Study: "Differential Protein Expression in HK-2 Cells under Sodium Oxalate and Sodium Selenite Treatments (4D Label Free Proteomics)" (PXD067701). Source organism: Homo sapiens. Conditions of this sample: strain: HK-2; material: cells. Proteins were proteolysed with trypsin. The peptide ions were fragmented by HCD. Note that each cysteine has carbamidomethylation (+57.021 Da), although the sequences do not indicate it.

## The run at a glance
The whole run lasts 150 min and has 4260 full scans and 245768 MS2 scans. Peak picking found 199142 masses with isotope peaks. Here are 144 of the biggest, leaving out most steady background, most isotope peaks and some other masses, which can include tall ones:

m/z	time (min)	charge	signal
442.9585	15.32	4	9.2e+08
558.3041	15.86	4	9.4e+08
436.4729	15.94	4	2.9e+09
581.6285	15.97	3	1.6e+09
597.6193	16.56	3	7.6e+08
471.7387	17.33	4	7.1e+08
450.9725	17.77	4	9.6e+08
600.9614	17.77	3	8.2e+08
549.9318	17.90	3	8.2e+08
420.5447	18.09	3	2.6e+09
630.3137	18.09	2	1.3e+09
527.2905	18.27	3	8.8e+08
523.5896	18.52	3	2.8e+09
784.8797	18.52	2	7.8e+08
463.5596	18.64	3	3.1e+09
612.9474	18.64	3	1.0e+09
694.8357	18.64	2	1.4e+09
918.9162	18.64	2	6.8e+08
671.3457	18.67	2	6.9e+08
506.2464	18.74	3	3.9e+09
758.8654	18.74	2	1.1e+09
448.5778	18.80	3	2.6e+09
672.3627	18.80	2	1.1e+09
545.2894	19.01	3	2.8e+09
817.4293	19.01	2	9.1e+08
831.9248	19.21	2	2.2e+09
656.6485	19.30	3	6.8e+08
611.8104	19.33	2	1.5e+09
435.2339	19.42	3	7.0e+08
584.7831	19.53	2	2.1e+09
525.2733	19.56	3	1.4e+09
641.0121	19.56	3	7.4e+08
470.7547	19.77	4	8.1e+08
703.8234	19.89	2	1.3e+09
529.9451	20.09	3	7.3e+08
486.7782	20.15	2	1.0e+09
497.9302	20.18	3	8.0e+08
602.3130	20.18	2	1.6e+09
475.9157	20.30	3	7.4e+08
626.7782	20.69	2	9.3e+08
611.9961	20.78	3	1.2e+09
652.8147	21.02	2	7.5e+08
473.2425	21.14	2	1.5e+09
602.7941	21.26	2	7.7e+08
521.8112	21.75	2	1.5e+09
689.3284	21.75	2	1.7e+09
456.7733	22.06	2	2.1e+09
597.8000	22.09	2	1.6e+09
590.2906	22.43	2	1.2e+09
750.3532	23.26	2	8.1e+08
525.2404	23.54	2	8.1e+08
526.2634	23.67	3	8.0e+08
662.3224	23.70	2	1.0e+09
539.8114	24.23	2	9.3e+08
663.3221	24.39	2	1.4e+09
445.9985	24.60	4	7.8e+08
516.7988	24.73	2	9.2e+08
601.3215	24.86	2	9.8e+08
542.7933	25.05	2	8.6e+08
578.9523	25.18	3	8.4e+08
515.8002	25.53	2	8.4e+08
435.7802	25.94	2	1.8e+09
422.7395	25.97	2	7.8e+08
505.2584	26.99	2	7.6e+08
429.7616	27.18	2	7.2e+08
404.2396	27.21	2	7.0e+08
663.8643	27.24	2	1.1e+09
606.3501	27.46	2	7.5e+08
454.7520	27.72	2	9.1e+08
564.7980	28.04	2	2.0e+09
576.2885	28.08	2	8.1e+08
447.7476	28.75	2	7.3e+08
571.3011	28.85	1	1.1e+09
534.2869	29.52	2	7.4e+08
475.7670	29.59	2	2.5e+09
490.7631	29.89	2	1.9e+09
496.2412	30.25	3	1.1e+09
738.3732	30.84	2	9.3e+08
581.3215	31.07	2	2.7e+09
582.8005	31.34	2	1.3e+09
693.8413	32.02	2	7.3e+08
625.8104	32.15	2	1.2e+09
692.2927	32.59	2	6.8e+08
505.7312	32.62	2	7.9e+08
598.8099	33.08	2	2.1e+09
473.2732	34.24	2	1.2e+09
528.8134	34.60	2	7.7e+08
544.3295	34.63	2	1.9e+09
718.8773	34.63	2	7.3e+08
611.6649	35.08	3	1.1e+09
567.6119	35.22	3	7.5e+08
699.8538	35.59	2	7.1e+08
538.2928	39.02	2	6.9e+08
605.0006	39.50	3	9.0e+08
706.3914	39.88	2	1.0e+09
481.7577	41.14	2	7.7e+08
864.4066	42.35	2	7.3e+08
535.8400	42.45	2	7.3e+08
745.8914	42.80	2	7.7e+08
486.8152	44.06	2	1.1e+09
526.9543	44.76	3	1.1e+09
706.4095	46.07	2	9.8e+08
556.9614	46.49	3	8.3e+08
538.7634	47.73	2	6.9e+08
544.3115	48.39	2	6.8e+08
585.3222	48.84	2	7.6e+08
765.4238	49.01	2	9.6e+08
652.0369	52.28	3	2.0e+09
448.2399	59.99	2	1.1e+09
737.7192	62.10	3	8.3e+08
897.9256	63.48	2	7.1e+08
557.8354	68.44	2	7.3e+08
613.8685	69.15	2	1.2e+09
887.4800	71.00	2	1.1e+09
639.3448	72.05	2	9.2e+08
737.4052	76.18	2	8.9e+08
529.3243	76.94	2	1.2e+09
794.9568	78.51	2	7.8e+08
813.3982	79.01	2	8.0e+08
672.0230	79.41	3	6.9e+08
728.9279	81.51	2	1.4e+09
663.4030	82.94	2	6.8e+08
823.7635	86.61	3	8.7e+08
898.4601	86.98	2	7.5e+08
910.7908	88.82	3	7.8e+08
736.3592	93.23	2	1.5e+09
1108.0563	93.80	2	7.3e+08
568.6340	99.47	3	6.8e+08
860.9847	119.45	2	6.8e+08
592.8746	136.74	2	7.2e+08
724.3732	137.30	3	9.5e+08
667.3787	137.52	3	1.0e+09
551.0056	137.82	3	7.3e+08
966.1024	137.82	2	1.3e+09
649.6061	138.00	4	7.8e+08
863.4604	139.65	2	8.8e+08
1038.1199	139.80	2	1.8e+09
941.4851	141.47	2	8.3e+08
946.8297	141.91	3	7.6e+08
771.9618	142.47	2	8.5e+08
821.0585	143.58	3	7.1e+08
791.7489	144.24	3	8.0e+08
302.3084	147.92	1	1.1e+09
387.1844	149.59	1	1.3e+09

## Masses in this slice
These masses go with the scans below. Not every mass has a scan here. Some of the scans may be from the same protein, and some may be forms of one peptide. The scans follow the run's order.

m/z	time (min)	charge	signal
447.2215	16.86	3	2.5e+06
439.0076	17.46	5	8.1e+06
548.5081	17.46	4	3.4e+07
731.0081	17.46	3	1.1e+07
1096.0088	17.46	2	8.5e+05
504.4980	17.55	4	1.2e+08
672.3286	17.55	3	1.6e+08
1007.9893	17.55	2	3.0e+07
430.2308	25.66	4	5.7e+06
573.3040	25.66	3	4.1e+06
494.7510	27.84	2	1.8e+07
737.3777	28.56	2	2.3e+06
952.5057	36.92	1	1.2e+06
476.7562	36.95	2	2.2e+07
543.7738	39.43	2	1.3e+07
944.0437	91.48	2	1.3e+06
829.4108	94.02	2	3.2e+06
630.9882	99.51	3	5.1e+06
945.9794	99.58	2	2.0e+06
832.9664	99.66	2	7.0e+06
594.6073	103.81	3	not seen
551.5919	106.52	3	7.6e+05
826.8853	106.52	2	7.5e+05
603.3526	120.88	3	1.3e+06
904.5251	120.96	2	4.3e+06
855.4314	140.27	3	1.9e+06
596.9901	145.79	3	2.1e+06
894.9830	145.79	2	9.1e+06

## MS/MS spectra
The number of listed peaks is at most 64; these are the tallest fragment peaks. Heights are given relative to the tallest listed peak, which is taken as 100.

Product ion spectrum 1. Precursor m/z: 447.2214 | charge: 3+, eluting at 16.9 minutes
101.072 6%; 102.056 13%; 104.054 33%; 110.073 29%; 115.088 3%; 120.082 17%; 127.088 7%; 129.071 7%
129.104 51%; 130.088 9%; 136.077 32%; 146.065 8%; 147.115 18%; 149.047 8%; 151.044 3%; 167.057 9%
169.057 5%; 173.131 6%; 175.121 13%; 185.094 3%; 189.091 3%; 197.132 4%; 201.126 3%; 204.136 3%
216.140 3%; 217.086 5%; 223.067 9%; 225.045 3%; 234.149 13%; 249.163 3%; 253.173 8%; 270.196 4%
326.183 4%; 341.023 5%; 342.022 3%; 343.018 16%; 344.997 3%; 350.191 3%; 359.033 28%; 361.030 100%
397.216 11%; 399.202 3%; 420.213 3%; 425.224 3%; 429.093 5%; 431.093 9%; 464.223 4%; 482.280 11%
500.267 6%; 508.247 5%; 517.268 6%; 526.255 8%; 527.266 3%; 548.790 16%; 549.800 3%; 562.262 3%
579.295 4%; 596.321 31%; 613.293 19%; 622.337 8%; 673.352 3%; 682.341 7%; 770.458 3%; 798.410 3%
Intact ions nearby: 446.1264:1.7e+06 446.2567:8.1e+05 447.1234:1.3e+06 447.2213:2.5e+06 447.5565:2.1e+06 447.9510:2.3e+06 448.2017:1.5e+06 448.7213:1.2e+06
Labelled peaks: 102.06 immonium E | 104.05 immonium M | 127.09 b(2)-NH3²⁺ | 129.10 y(1)-H2O | 130.09 y(1)-NH3 | 136.08 immonium Y | 147.12 y(1) | 175.12 b(3)-H2O²⁺ | 216.14 y(2)-H2O | 234.15 y(2) | 253.17 b(2)-NH3 | 270.20 b(2) | 397.22 y(3) | 482.28 b(4) | 508.25 y(4)-H2O | 526.26 y(4) | 579.30 b(5)-NH3 | 596.32 b(5) | 613.29 y(5)
Suggested sequence: IRPDNMSEYSK
How sure: 99%

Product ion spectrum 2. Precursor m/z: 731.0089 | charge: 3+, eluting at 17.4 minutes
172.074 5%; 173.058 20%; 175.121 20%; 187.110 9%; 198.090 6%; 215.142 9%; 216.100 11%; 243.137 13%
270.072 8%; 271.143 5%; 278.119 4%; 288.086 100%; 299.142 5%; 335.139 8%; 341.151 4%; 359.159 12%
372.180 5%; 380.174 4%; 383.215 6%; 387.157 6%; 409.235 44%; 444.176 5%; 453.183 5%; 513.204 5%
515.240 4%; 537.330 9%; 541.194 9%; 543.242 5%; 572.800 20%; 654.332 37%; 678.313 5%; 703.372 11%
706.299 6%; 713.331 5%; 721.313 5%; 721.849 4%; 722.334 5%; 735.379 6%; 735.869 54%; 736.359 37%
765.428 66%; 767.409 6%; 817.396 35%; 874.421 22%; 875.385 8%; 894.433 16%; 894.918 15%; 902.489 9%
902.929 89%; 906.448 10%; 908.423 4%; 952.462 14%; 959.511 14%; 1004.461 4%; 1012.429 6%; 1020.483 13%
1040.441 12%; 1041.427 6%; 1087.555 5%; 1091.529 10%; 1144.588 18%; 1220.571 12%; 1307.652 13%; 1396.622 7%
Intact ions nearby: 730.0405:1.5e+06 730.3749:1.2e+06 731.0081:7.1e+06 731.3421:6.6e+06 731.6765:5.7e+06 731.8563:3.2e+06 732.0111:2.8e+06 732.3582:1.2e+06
Labelled peaks: 172.07 internal-GN | 173.06 b(2) | 175.12 y(1) | 270.07 b(3)-H2O | 271.14 internal-VGN | 278.12 internal-NY | 288.09 b(3) | 335.14 internal-GNY | 359.16 a(4) | 380.17 internal-GQGH | 383.22 y(6)²⁺ | 387.16 b(4) | 409.24 y(3) | 444.18 b(5) | 537.33 y(4) | 541.19 b(6)-NH3 | 572.80 y(10)²⁺ | 654.33 y(11)²⁺ | 735.87 y(12)²⁺ | 765.43 y(6) | 817.40 y(13)²⁺ | 874.42 y(14)²⁺ | 902.49 y(7) | 902.93 y(15)²⁺ | 952.46 y(16)²⁺ | 959.51 y(8) | 1087.56 y(9) | 1144.59 y(10) | 1307.65 y(11)
Suggested sequence: DGDVGNYYYGQGHPMKPHR
How sure: 99%

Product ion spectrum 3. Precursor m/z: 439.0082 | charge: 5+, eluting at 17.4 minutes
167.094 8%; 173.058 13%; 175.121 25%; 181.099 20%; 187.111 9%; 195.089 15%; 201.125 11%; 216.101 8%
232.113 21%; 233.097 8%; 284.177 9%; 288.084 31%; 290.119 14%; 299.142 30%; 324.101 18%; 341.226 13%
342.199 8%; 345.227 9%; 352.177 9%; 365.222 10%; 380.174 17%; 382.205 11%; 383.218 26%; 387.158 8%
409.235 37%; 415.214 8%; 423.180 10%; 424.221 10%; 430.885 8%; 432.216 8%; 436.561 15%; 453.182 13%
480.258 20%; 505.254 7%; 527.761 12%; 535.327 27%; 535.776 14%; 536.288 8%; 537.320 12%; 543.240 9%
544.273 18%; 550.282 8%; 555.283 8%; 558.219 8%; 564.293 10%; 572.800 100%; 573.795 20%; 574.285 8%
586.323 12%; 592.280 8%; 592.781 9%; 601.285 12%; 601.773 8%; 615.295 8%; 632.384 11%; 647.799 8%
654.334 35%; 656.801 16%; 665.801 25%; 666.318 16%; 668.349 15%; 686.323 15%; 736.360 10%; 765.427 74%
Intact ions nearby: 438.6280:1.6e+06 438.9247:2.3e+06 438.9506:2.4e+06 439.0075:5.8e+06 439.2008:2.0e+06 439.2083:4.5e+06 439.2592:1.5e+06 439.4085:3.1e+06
Same neutral mass as scan 2, in a different charge state and at about the same time. Shared peaks include that scan's b(3), b(4), y(1), y(3), y(6), y(6)²⁺, y(10)²⁺ and y(11)²⁺.
Labelled peaks: 167.09 internal-GH-CO | 173.06 b(2) | 175.12 y(1) | 195.09 internal-GH | 288.08 b(3) | 380.17 internal-GQGH | 382.21 y(10)³⁺ | 383.22 y(6)²⁺ | 387.16 b(4) | 409.24 y(3) | 436.56 y(11)³⁺ | 480.26 y(8)²⁺ | 535.78 y(9)-NH3²⁺ | 558.22 b(6) | 564.29 y(10)-NH3²⁺ | 572.80 y(10)²⁺ | 654.33 y(11)²⁺ | 765.43 y(6)
Suggested sequence: DGDVGNYYYGQGHPMKPHR
How sure: 99%

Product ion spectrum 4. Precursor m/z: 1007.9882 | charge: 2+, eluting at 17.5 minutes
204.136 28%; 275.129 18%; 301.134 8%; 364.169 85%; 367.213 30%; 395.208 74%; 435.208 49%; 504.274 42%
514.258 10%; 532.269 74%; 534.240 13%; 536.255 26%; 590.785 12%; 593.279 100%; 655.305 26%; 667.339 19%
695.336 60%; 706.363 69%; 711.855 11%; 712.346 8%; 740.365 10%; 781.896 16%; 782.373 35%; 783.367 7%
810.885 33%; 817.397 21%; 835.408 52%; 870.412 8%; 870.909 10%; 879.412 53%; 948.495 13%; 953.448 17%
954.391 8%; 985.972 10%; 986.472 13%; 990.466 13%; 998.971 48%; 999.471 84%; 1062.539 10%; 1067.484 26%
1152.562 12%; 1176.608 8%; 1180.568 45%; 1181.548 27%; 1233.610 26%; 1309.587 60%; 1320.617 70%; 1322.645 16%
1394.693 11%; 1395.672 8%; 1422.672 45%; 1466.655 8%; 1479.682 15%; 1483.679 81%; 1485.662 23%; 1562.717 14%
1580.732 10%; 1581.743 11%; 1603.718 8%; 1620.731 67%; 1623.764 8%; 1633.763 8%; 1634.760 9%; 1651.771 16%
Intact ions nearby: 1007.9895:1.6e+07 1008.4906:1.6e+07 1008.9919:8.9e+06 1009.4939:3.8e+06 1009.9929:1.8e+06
Labelled peaks: 204.14 y(2) | 275.13 internal-HH | 301.13 internal-HY | 364.17 y(3) | 367.21 a(4) | 395.21 b(4) | 435.21 y(4) | 504.27 a(5) | 514.26 b(5)-H2O | 532.27 b(5) | 534.24 b(10)²⁺ | 536.26 y(5) | 590.79 b(11)²⁺ | 593.28 y(6) | 655.31 b(12)²⁺ | 667.34 a(6) | 695.34 b(6) | 706.36 y(7) | 711.86 b(13)²⁺ | 740.37 b(14)²⁺ | 782.37 b(7) | 810.89 y(15)²⁺ | 817.40 y(8)-H2O | 835.41 y(8) | 870.41 y(16)-H2O²⁺ | 870.91 y(16)-NH3²⁺ | 879.41 y(16)²⁺ | 948.50 y(9) | 953.45 b(9) | 998.97 p-H2O²⁺ | 999.47 p-NH3²⁺ | 1062.54 y(10) | 1067.48 b(10) | 1152.56 a(11) | 1180.57 b(11) | 1233.61 y(12) | 1309.59 b(12) | 1320.62 y(13) | 1394.69 a(13) | 1422.67 b(13) | 1466.66 y(14)-NH3 | 1483.68 y(14) | 1580.73 b(15) | 1581.74 b(15) iso1 | 1603.72 y(15)-NH3 | 1620.73 y(15) | 1633.76 b(16)-H2O | 1634.76 b(16)-NH3 | 1651.77 b(16)
Suggested sequence: TGVHHYSGNNIELGTACGK
How sure: 99%

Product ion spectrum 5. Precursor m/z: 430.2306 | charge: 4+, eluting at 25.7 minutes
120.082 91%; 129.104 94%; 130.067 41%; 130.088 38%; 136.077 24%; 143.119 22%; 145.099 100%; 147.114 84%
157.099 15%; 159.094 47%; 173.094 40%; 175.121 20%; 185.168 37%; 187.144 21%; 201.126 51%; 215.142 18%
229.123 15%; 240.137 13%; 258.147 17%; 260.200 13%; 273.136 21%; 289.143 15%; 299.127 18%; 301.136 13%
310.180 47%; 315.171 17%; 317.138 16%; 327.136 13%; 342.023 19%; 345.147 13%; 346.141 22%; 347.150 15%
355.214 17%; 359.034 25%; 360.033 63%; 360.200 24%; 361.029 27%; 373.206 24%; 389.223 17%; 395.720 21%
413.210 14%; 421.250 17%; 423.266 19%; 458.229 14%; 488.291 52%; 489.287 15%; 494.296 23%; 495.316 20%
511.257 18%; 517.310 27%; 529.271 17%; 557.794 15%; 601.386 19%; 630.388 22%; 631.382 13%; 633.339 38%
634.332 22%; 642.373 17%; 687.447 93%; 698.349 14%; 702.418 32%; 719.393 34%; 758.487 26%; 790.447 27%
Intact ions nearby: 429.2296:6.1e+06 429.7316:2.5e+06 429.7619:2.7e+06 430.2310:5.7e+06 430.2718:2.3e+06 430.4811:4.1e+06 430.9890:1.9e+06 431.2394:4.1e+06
Labelled peaks: 129.10 y(1)-H2O | 130.09 y(1)-NH3 | 147.11 y(1) | 159.09 immonium W | 201.13 y(2)-NH3 | 327.14 b(3)-H2O | 345.15 b(3) | 355.21 y(3) | 360.20 y(7)²⁺ | 395.72 y(8)²⁺ | 458.23 b(4) | 511.26 b(5)-H2O | 529.27 b(5) | 719.39 y(7) | 790.45 y(8)
Suggested sequence: QTDIAVNWAGGLHHAK
How sure: 85%

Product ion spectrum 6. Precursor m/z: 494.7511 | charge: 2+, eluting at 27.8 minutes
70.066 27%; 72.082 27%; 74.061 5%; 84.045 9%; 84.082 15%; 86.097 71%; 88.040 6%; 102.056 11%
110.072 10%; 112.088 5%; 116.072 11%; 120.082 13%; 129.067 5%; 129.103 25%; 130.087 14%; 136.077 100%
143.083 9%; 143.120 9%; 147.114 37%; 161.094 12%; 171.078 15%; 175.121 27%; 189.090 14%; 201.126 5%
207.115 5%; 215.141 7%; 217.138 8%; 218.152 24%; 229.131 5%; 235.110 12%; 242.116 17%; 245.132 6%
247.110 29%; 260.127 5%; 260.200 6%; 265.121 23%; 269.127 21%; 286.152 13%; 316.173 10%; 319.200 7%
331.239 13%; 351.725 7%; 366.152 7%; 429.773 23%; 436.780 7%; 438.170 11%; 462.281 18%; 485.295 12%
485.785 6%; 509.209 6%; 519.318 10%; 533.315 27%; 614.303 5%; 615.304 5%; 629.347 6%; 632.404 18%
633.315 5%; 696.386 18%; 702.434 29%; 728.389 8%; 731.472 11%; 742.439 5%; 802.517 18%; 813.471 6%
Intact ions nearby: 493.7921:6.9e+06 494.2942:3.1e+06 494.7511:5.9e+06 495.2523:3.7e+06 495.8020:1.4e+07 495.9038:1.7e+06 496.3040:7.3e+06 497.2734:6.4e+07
Labelled peaks: 84.05 immonium E-H2O | 84.08 immonium K-NH3 | 86.10 immonium L/I | 102.06 a(1) | 129.10 y(1)-H2O | 130.09 y(1)-NH3 | 136.08 immonium Y | 147.11 y(1) | 201.13 y(2)-NH3 | 218.15 y(2) | 265.12 a(2) | 316.17 internal-AML | 331.24 y(3) | 366.15 internal-YAM | 438.17 b(3)-H2O | 462.28 y(4) | 509.21 b(4)-H2O | 533.32 y(5) | 696.39 y(6)
Suggested sequence: EYYAMLAK
How sure: 99%

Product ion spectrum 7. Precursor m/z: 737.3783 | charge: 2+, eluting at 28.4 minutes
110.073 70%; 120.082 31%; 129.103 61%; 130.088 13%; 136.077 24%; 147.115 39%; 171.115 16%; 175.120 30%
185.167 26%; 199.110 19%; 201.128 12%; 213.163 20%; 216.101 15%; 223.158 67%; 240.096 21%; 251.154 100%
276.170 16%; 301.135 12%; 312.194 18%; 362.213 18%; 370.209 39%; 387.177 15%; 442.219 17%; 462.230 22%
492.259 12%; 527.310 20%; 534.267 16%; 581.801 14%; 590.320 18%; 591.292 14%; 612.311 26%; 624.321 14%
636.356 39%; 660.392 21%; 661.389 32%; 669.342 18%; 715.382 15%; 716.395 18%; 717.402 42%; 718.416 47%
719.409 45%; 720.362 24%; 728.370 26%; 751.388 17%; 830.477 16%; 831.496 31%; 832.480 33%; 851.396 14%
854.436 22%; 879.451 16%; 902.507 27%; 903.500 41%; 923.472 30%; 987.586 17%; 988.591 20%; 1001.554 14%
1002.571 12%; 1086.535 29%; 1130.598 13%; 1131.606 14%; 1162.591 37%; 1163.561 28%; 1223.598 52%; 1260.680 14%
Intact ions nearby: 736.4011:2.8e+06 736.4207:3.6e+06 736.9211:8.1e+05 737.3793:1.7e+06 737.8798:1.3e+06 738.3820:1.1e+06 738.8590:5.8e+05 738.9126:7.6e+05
Labelled peaks: 110.07 immonium H | 120.08 immonium F | 129.10 y(1)-H2O | 130.09 y(1)-NH3 | 136.08 immonium Y | 147.12 y(1) | 223.16 a(2) | 251.15 b(2) | 362.21 y(3) | 492.26 b(7)²⁺ | 590.32 y(5) | 591.29 b(9)-H2O²⁺ | 612.31 y(9)²⁺ | 720.36 y(6)-NH3 | 728.37 p-H2O²⁺ | 923.47 y(7) | 1086.54 y(8) | 1223.60 y(9)
Suggested sequence: HLHYWFVESQK
How sure: 99%

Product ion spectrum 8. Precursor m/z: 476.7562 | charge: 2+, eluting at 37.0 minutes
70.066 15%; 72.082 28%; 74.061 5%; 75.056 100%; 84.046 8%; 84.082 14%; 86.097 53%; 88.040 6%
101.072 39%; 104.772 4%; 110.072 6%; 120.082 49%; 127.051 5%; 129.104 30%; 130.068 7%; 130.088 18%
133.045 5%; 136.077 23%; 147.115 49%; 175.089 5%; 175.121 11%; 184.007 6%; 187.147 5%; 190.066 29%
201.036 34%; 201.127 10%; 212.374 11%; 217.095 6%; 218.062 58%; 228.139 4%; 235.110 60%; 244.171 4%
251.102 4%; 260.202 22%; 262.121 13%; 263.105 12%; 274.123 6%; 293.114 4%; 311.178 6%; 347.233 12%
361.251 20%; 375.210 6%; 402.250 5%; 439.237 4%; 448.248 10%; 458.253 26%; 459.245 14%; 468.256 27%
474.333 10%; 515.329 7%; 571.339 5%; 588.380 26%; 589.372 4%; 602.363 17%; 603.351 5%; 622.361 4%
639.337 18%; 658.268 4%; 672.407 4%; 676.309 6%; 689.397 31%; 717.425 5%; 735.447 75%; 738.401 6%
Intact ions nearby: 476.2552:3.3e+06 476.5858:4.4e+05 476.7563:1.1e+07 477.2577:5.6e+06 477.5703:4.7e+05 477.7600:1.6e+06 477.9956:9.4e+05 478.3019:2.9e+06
Labelled peaks: 74.06 immonium T | 84.08 immonium K-NH3 | 86.10 immonium L/I | 120.08 immonium F | 129.10 y(1)-H2O | 130.09 y(1)-NH3 | 133.05 immonium C(cam) | 147.12 y(1) | 190.07 a(2) | 218.06 b(2) | 260.20 y(2) | 361.25 y(3) | 375.21 internal-FNL | 439.24 y(7)-H2O²⁺ | 448.25 y(7)²⁺ | 474.33 y(4) | 588.38 y(5) | 717.43 y(6)-H2O | 735.45 y(6)
Suggested sequence: GCFNLTIK
How sure: 99%

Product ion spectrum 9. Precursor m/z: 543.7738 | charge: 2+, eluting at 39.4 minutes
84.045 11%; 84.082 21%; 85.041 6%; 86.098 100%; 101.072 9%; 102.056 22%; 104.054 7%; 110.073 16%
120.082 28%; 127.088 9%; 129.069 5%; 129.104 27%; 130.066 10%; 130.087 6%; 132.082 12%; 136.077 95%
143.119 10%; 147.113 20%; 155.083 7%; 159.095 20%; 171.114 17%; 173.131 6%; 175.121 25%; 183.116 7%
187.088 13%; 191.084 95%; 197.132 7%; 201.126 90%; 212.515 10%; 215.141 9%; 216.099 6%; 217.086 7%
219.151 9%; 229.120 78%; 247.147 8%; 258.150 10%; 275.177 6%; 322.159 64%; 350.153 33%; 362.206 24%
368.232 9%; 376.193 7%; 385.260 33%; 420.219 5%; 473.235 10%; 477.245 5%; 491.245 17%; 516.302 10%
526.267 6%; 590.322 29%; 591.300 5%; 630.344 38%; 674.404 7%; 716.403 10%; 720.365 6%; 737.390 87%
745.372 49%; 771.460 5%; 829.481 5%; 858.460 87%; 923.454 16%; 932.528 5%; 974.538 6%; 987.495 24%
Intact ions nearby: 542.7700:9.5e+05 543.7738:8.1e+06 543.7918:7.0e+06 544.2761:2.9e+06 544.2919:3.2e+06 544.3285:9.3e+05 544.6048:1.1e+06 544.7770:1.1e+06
Compared with scan 7, this peptide measures about 387.21 Da lighter. The peaks in common include scan 7's y(1), y(3), y(5) and y(7).
Labelled peaks: 84.05 immonium E-H2O | 84.08 immonium K-NH3 | 101.07 immonium Q | 102.06 immonium E | 120.08 immonium F | 129.10 y(1)-H2O | 130.09 y(1)-NH3 | 136.08 immonium Y | 147.11 y(1) | 159.10 immonium W | 258.15 y(2)-NH3 | 275.18 y(2) | 322.16 a(2) | 350.15 b(2) | 362.21 y(3) | 473.24 y(4)-H2O | 491.25 y(4) | 590.32 y(5) | 720.37 y(6)-NH3 | 737.39 y(6) | 923.45 y(7)
Suggested sequence: YWFVESQK
How sure: 99%

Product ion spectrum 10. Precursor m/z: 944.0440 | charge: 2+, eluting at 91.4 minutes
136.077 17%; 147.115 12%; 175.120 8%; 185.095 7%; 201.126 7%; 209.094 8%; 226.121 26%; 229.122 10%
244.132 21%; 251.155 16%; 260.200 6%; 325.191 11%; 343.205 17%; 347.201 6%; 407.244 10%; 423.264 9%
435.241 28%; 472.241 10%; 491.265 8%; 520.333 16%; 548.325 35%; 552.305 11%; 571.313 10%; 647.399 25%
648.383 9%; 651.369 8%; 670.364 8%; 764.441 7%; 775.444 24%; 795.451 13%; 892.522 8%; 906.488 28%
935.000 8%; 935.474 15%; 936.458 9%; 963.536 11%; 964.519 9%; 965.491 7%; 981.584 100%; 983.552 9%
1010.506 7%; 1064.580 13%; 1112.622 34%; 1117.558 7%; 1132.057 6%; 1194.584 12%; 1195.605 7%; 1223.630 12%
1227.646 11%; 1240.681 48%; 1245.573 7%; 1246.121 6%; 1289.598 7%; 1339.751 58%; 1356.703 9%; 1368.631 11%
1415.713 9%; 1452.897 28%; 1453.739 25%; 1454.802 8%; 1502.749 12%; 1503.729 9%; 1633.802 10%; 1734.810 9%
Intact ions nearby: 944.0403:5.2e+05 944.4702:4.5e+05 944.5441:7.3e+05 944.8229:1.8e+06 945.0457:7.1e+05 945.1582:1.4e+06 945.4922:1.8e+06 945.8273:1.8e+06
Labelled peaks: 175.12 y(1) | 185.10 b(2) | 201.13 internal-VE-CO | 229.12 internal-VE | 251.16 internal-LH | 347.20 y(3) | 407.24 a(4) | 435.24 b(4) | 548.33 b(5) | 647.40 b(6) | 670.36 y(12)²⁺ | 775.44 b(7) | 795.45 y(14)²⁺ | 906.49 b(8) | 981.58 y(9) | 1112.62 y(10) | 1223.63 y(11)-NH3 | 1240.68 y(11) | 1339.75 y(12)
Suggested sequence: SPLHLVQMPPVIVETAR
How sure: 99%

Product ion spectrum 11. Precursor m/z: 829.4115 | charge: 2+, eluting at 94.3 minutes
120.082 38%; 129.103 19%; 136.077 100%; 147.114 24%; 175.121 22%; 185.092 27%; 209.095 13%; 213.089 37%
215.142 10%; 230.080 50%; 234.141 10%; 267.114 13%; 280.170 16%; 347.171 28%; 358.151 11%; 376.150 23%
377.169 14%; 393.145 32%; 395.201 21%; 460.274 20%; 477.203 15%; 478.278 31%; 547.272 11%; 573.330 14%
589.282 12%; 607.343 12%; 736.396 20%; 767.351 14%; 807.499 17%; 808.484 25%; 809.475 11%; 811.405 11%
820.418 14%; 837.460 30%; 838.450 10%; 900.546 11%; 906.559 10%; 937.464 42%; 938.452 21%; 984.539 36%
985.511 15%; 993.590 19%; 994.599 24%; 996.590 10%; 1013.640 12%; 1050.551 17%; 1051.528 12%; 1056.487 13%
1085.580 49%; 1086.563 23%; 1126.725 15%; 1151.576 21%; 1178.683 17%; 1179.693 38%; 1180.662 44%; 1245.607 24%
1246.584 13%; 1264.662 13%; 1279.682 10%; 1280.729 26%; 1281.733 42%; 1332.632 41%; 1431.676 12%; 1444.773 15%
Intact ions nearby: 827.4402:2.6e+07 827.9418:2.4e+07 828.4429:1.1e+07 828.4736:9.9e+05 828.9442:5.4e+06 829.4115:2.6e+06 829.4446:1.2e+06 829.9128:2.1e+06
Labelled peaks: 120.08 immonium F | 136.08 immonium Y | 175.12 y(1) | 209.10 b(2)-H2O | 347.17 y(3) | 395.20 b(4)-H2O | 573.33 y(5) | 736.40 y(6) | 820.42 y(7)-NH3 | 837.46 y(7) | 984.54 y(8) | 1085.58 y(9) | 1245.61 y(10) | 1332.63 y(11) | 1431.68 y(12)
Suggested sequence: EPVSCTFTYLLGDR
How sure: 99%

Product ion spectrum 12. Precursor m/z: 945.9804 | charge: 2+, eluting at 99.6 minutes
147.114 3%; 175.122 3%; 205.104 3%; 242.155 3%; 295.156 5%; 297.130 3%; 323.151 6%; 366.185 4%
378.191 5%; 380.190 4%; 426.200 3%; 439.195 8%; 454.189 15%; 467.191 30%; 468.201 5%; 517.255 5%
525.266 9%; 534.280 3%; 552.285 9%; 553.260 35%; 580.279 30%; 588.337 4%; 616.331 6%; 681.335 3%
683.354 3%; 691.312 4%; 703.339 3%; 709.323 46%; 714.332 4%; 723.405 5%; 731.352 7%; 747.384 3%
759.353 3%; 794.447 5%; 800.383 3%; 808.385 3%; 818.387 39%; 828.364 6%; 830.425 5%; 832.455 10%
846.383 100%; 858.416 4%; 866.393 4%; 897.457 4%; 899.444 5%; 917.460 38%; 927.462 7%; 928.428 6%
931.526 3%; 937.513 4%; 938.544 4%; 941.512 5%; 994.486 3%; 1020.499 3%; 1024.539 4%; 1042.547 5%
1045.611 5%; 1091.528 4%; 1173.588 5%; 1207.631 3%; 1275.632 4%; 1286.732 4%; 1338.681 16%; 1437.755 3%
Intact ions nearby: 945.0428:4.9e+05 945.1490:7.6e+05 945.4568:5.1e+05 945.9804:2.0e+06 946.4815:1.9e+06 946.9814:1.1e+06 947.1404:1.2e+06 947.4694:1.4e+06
Labelled peaks: 297.13 y(2) | 323.15 b(4) | 454.19 b(5) | 525.27 a(6) | 553.26 b(6) | 747.38 b(15)²⁺ | 866.39 b(9) | 897.46 y(8) | 917.46 y(17)²⁺ | 994.49 b(10) | 1091.53 b(11) | 1338.68 y(12) | 1437.76 y(13)
Suggested sequence: GAGHMVPTDKPLAAFTMF
How sure: 99%

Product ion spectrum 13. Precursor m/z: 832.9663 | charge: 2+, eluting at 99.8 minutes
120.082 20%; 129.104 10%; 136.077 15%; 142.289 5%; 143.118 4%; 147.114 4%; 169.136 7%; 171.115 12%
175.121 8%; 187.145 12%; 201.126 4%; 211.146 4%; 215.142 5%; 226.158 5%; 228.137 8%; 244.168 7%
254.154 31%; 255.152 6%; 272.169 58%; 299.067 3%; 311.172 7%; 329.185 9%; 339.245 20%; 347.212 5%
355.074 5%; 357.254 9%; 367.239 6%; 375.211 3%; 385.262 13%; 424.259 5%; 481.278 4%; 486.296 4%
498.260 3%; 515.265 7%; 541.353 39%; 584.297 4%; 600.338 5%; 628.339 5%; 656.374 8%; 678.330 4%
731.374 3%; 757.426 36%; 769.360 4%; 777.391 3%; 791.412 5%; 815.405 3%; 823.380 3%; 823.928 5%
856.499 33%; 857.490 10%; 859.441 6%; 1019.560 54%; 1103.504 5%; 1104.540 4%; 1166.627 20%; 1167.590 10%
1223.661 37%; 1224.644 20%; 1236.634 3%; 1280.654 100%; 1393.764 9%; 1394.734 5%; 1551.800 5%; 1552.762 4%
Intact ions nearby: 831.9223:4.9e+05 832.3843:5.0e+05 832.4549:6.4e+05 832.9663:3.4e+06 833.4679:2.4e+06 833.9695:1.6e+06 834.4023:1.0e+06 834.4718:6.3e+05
Labelled peaks: none made
Suggested sequence: unknown

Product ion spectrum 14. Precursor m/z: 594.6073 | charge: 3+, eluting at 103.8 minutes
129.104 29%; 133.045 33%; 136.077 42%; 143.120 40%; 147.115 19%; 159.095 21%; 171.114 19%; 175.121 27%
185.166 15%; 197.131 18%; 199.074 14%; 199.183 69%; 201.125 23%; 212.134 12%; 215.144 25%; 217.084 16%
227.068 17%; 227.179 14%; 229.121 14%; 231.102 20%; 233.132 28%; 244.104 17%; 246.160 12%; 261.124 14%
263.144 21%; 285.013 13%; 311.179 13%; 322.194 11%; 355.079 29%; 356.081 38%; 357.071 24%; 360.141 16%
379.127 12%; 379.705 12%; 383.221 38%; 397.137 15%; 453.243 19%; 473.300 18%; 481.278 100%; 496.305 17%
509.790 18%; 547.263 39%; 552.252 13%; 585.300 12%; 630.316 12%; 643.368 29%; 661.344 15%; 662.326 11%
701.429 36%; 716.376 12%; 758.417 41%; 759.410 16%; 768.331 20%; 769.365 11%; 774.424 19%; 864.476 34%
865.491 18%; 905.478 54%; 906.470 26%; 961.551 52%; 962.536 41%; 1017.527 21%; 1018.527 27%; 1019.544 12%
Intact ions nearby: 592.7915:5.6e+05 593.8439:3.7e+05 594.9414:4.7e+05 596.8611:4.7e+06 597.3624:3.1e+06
Labelled peaks: 133.05 immonium C(cam) | 175.12 y(1) | 217.08 a(2) | 227.07 b(2)-H2O | 246.16 y(2) | 322.19 y(5)²⁺ | 379.71 y(6)²⁺ | 383.22 y(3) | 453.24 y(7)²⁺ | 496.31 y(4) | 509.79 y(8)²⁺ | 630.32 y(10)-NH3²⁺ | 643.37 y(5) | 758.42 y(6) | 769.37 y(12)²⁺ | 905.48 y(7)
Suggested sequence: EDCTEELFDFLHAR
How sure: 99%

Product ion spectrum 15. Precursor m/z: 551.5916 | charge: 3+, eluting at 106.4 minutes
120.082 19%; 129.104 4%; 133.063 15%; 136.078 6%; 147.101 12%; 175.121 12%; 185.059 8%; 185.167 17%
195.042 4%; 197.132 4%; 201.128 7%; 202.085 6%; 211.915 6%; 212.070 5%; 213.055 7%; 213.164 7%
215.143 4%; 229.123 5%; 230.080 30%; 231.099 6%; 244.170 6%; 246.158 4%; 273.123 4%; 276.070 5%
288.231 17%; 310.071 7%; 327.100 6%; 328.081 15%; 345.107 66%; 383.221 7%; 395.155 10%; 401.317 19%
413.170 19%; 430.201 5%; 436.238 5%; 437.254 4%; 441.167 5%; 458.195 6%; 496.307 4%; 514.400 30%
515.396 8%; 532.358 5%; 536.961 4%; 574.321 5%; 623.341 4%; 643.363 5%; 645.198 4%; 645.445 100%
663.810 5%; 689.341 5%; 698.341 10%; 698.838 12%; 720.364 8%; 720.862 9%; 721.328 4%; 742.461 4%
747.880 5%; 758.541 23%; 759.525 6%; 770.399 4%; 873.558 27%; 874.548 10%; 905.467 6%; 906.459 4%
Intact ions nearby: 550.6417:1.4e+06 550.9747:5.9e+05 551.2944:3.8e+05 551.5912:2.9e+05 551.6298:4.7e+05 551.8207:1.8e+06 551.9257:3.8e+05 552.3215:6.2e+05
Relative to scan 14, this peptide measures about 129.05 Da lighter. Recurring here: that scan's y(1), y(2), y(3), y(4), y(5) and y(7).
Labelled peaks: 120.08 immonium F | 175.12 y(1) | 246.16 y(2) | 276.07 b(2) | 383.22 y(3) | 496.31 y(4) | 643.36 y(5) | 689.34 y(11)²⁺ | 905.47 y(7)
Suggested sequence: DCTEELFDFLHAR
How sure: 85%

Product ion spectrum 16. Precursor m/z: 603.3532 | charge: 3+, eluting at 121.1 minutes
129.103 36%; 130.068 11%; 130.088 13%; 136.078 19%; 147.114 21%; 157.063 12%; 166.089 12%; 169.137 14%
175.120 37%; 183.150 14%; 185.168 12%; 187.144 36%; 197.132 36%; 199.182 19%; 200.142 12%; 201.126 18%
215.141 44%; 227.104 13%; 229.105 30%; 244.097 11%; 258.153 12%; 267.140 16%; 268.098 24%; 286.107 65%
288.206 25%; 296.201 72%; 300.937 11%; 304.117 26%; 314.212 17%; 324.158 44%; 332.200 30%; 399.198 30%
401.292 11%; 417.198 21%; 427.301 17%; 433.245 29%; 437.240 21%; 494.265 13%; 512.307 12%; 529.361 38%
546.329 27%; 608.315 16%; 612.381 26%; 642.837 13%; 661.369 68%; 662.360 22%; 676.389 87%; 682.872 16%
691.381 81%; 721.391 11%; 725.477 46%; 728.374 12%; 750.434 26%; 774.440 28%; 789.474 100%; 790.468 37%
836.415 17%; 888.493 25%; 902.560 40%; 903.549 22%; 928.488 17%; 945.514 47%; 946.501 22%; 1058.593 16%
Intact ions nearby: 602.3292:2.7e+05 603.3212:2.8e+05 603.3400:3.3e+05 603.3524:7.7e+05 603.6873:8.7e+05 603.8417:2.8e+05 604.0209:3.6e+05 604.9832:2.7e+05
Labelled peaks: 129.10 y(1)-H2O | 130.09 y(1)-NH3 | 147.11 y(1) | 187.14 a(2) | 197.13 b(2)-H2O | 215.14 b(2) | 296.20 b(3)-H2O | 314.21 b(3) | 324.16 internal-PPE | 332.20 y(3) | 427.30 b(4) | 433.25 y(4) | 437.24 internal-LPPE | 494.27 internal-PPELG | 546.33 y(5) | 642.84 y(12)²⁺ | 661.37 y(6) | 682.87 y(13)-NH3²⁺ | 691.38 y(13)²⁺ | 750.43 b(7) | 774.44 y(7) | 888.49 y(8) | 902.56 b(9)-H2O | 928.49 y(9)-NH3 | 945.51 y(9) | 1058.59 y(10)
Suggested sequence: LTVLPPELGNLDLTGQK
How sure: 99%

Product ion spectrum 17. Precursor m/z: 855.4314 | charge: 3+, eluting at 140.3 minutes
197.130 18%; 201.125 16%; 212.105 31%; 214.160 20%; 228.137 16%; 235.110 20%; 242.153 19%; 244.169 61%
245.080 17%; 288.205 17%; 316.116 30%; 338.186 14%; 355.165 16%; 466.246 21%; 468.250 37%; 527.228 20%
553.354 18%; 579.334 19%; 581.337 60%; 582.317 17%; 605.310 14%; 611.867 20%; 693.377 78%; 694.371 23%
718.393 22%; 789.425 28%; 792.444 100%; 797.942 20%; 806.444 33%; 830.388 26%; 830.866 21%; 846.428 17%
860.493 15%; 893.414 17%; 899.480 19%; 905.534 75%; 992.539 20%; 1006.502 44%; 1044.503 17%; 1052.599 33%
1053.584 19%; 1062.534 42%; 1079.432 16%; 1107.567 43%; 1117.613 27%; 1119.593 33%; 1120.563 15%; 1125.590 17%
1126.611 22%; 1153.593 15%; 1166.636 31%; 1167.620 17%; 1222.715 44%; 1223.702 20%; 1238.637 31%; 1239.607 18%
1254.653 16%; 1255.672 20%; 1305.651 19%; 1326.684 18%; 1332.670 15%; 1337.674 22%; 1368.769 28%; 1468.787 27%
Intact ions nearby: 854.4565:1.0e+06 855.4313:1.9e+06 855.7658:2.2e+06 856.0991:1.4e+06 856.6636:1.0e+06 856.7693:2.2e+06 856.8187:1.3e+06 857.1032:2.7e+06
Labelled peaks: 338.19 y(2) | 355.17 internal-PEQ | 466.25 y(3) | 468.25 b(4) | 527.23 internal-PQWD | 579.33 y(4) | 581.34 b(5) | 693.38 y(5) | 789.43 b(7)-NH3 | 792.44 y(6) | 806.44 b(7) | 905.53 y(7) | 992.54 b(8) | 1052.60 y(8) | 1107.57 b(9) | 1166.64 y(9) | 1326.68 y(10)
Suggested sequence: IPEQLPQWDMCNFLVNLQYR
How sure: 99%

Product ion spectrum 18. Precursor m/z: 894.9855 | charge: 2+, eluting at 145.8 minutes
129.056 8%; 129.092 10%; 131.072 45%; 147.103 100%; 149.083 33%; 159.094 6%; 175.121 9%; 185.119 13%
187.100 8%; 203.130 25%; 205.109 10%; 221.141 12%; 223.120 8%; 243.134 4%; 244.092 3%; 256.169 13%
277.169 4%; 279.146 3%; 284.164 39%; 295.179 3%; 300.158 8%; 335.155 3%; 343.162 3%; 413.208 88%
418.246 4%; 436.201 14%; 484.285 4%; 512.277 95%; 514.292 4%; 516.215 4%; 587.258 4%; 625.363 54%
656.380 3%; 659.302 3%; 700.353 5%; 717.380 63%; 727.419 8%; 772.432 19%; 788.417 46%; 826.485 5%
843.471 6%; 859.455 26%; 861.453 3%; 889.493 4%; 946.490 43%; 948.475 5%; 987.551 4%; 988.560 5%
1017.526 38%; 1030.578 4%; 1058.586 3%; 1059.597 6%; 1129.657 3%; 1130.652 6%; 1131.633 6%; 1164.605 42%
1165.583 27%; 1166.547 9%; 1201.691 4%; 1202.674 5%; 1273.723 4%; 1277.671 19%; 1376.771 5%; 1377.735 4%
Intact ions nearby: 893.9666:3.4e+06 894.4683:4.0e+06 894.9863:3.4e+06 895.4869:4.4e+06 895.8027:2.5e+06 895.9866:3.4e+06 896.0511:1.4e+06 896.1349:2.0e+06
Labelled peaks: 175.12 y(1) | 256.17 a(3) | 284.16 b(3) | 300.16 internal-GLE | 335.16 y(2) | 413.21 b(4) | 436.20 y(3) | 484.29 a(5) | 512.28 b(5) | 625.36 b(6) | 700.35 y(6)-NH3 | 717.38 y(6) | 772.43 b(7) | 788.42 y(7) | 843.47 b(8) | 859.46 y(8) | 946.49 y(9) | 1017.53 y(10) | 1164.61 y(11) | 1277.67 y(12)
Suggested sequence: (+42.01)-AGLEVLFASAAPAITCR
How sure: 99%

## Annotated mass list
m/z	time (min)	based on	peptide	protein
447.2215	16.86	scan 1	IRPDNMSEYSK	HDAC1 (or a close relative)
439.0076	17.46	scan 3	DGDVGNYYYGQGHPMKPHR	HDAC1
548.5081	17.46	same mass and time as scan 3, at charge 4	DGDVGNYYYGQGHPMKPHR	HDAC1
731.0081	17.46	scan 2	DGDVGNYYYGQGHPMKPHR	HDAC1
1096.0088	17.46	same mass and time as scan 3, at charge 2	DGDVGNYYYGQGHPMKPHR	HDAC1
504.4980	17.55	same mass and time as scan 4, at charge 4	TGVHHYSGNNIELGTACGK	RPL30
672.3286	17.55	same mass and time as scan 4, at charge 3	TGVHHYSGNNIELGTACGK	RPL30
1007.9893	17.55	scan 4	TGVHHYSGNNIELGTACGK	RPL30
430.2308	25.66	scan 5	QTDIAVNWAGGLHHAK	HDAC1
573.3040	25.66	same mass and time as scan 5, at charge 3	QTDIAVNWAGGLHHAK	HDAC1
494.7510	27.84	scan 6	EYYAMLAK	RPL30
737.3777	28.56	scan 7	HLHYWFVESQK	CTSA
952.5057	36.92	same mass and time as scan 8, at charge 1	GCFNLTIK	HDAC1
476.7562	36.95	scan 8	GCFNLTIK	HDAC1
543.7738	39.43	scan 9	YWFVESQK	CTSA
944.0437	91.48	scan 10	SPLHLVQMPPVIVETAR	PI4K2A
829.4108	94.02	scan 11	EPVSCTFTYLLGDR	ETHE1
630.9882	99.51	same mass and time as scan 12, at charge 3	GAGHMVPTDKPLAAFTMF	CTSA
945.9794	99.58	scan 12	GAGHMVPTDKPLAAFTMF	CTSA
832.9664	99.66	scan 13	unknown	-
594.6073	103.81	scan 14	EDCTEELFDFLHAR	UQCRH
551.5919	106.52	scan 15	DCTEELFDFLHAR	UQCRH
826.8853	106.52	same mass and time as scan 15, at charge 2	DCTEELFDFLHAR	UQCRH
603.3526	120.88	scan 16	LTVLPPELGNLDLTGQK	RSU1
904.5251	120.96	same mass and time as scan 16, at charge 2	LTVLPPELGNLDLTGQK	RSU1
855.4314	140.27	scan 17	IPEQLPQWDMCNFLVNLQYR	CTSA
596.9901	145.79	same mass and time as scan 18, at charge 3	(+42.01)-AGLEVLFASAAPAITCR	PSMF1
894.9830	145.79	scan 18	(+42.01)-AGLEVLFASAAPAITCR	PSMF1

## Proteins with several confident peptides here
- Scans 1, 2, 3, 5 and 8: 4 peptides of Histone deacetylase 1 (HDAC1, Q13547). These scans cover residues 16-34, 79-89, 128-143 and 272-279 of its 482 residues. 1 of the peptides could also come from a close relative.
- Scans 4 and 6: 2 peptides of Large ribosomal subunit protein eL30 (RPL30, P62888). These scans cover residues 61-87 of its 115 residues.
- Scans 7, 9, 12 and 17: 4 peptides of Lysosomal protective protein (CTSA, P10619). These scans cover residues 61-71, 352-371 and 454-471 of its 480 residues.
- Scans 14 and 15: 2 peptides of Cytochrome b-c1 complex subunit 6, mitochondrial (UQCRH, P07919). These scans cover residues 65-78 of its 91 residues.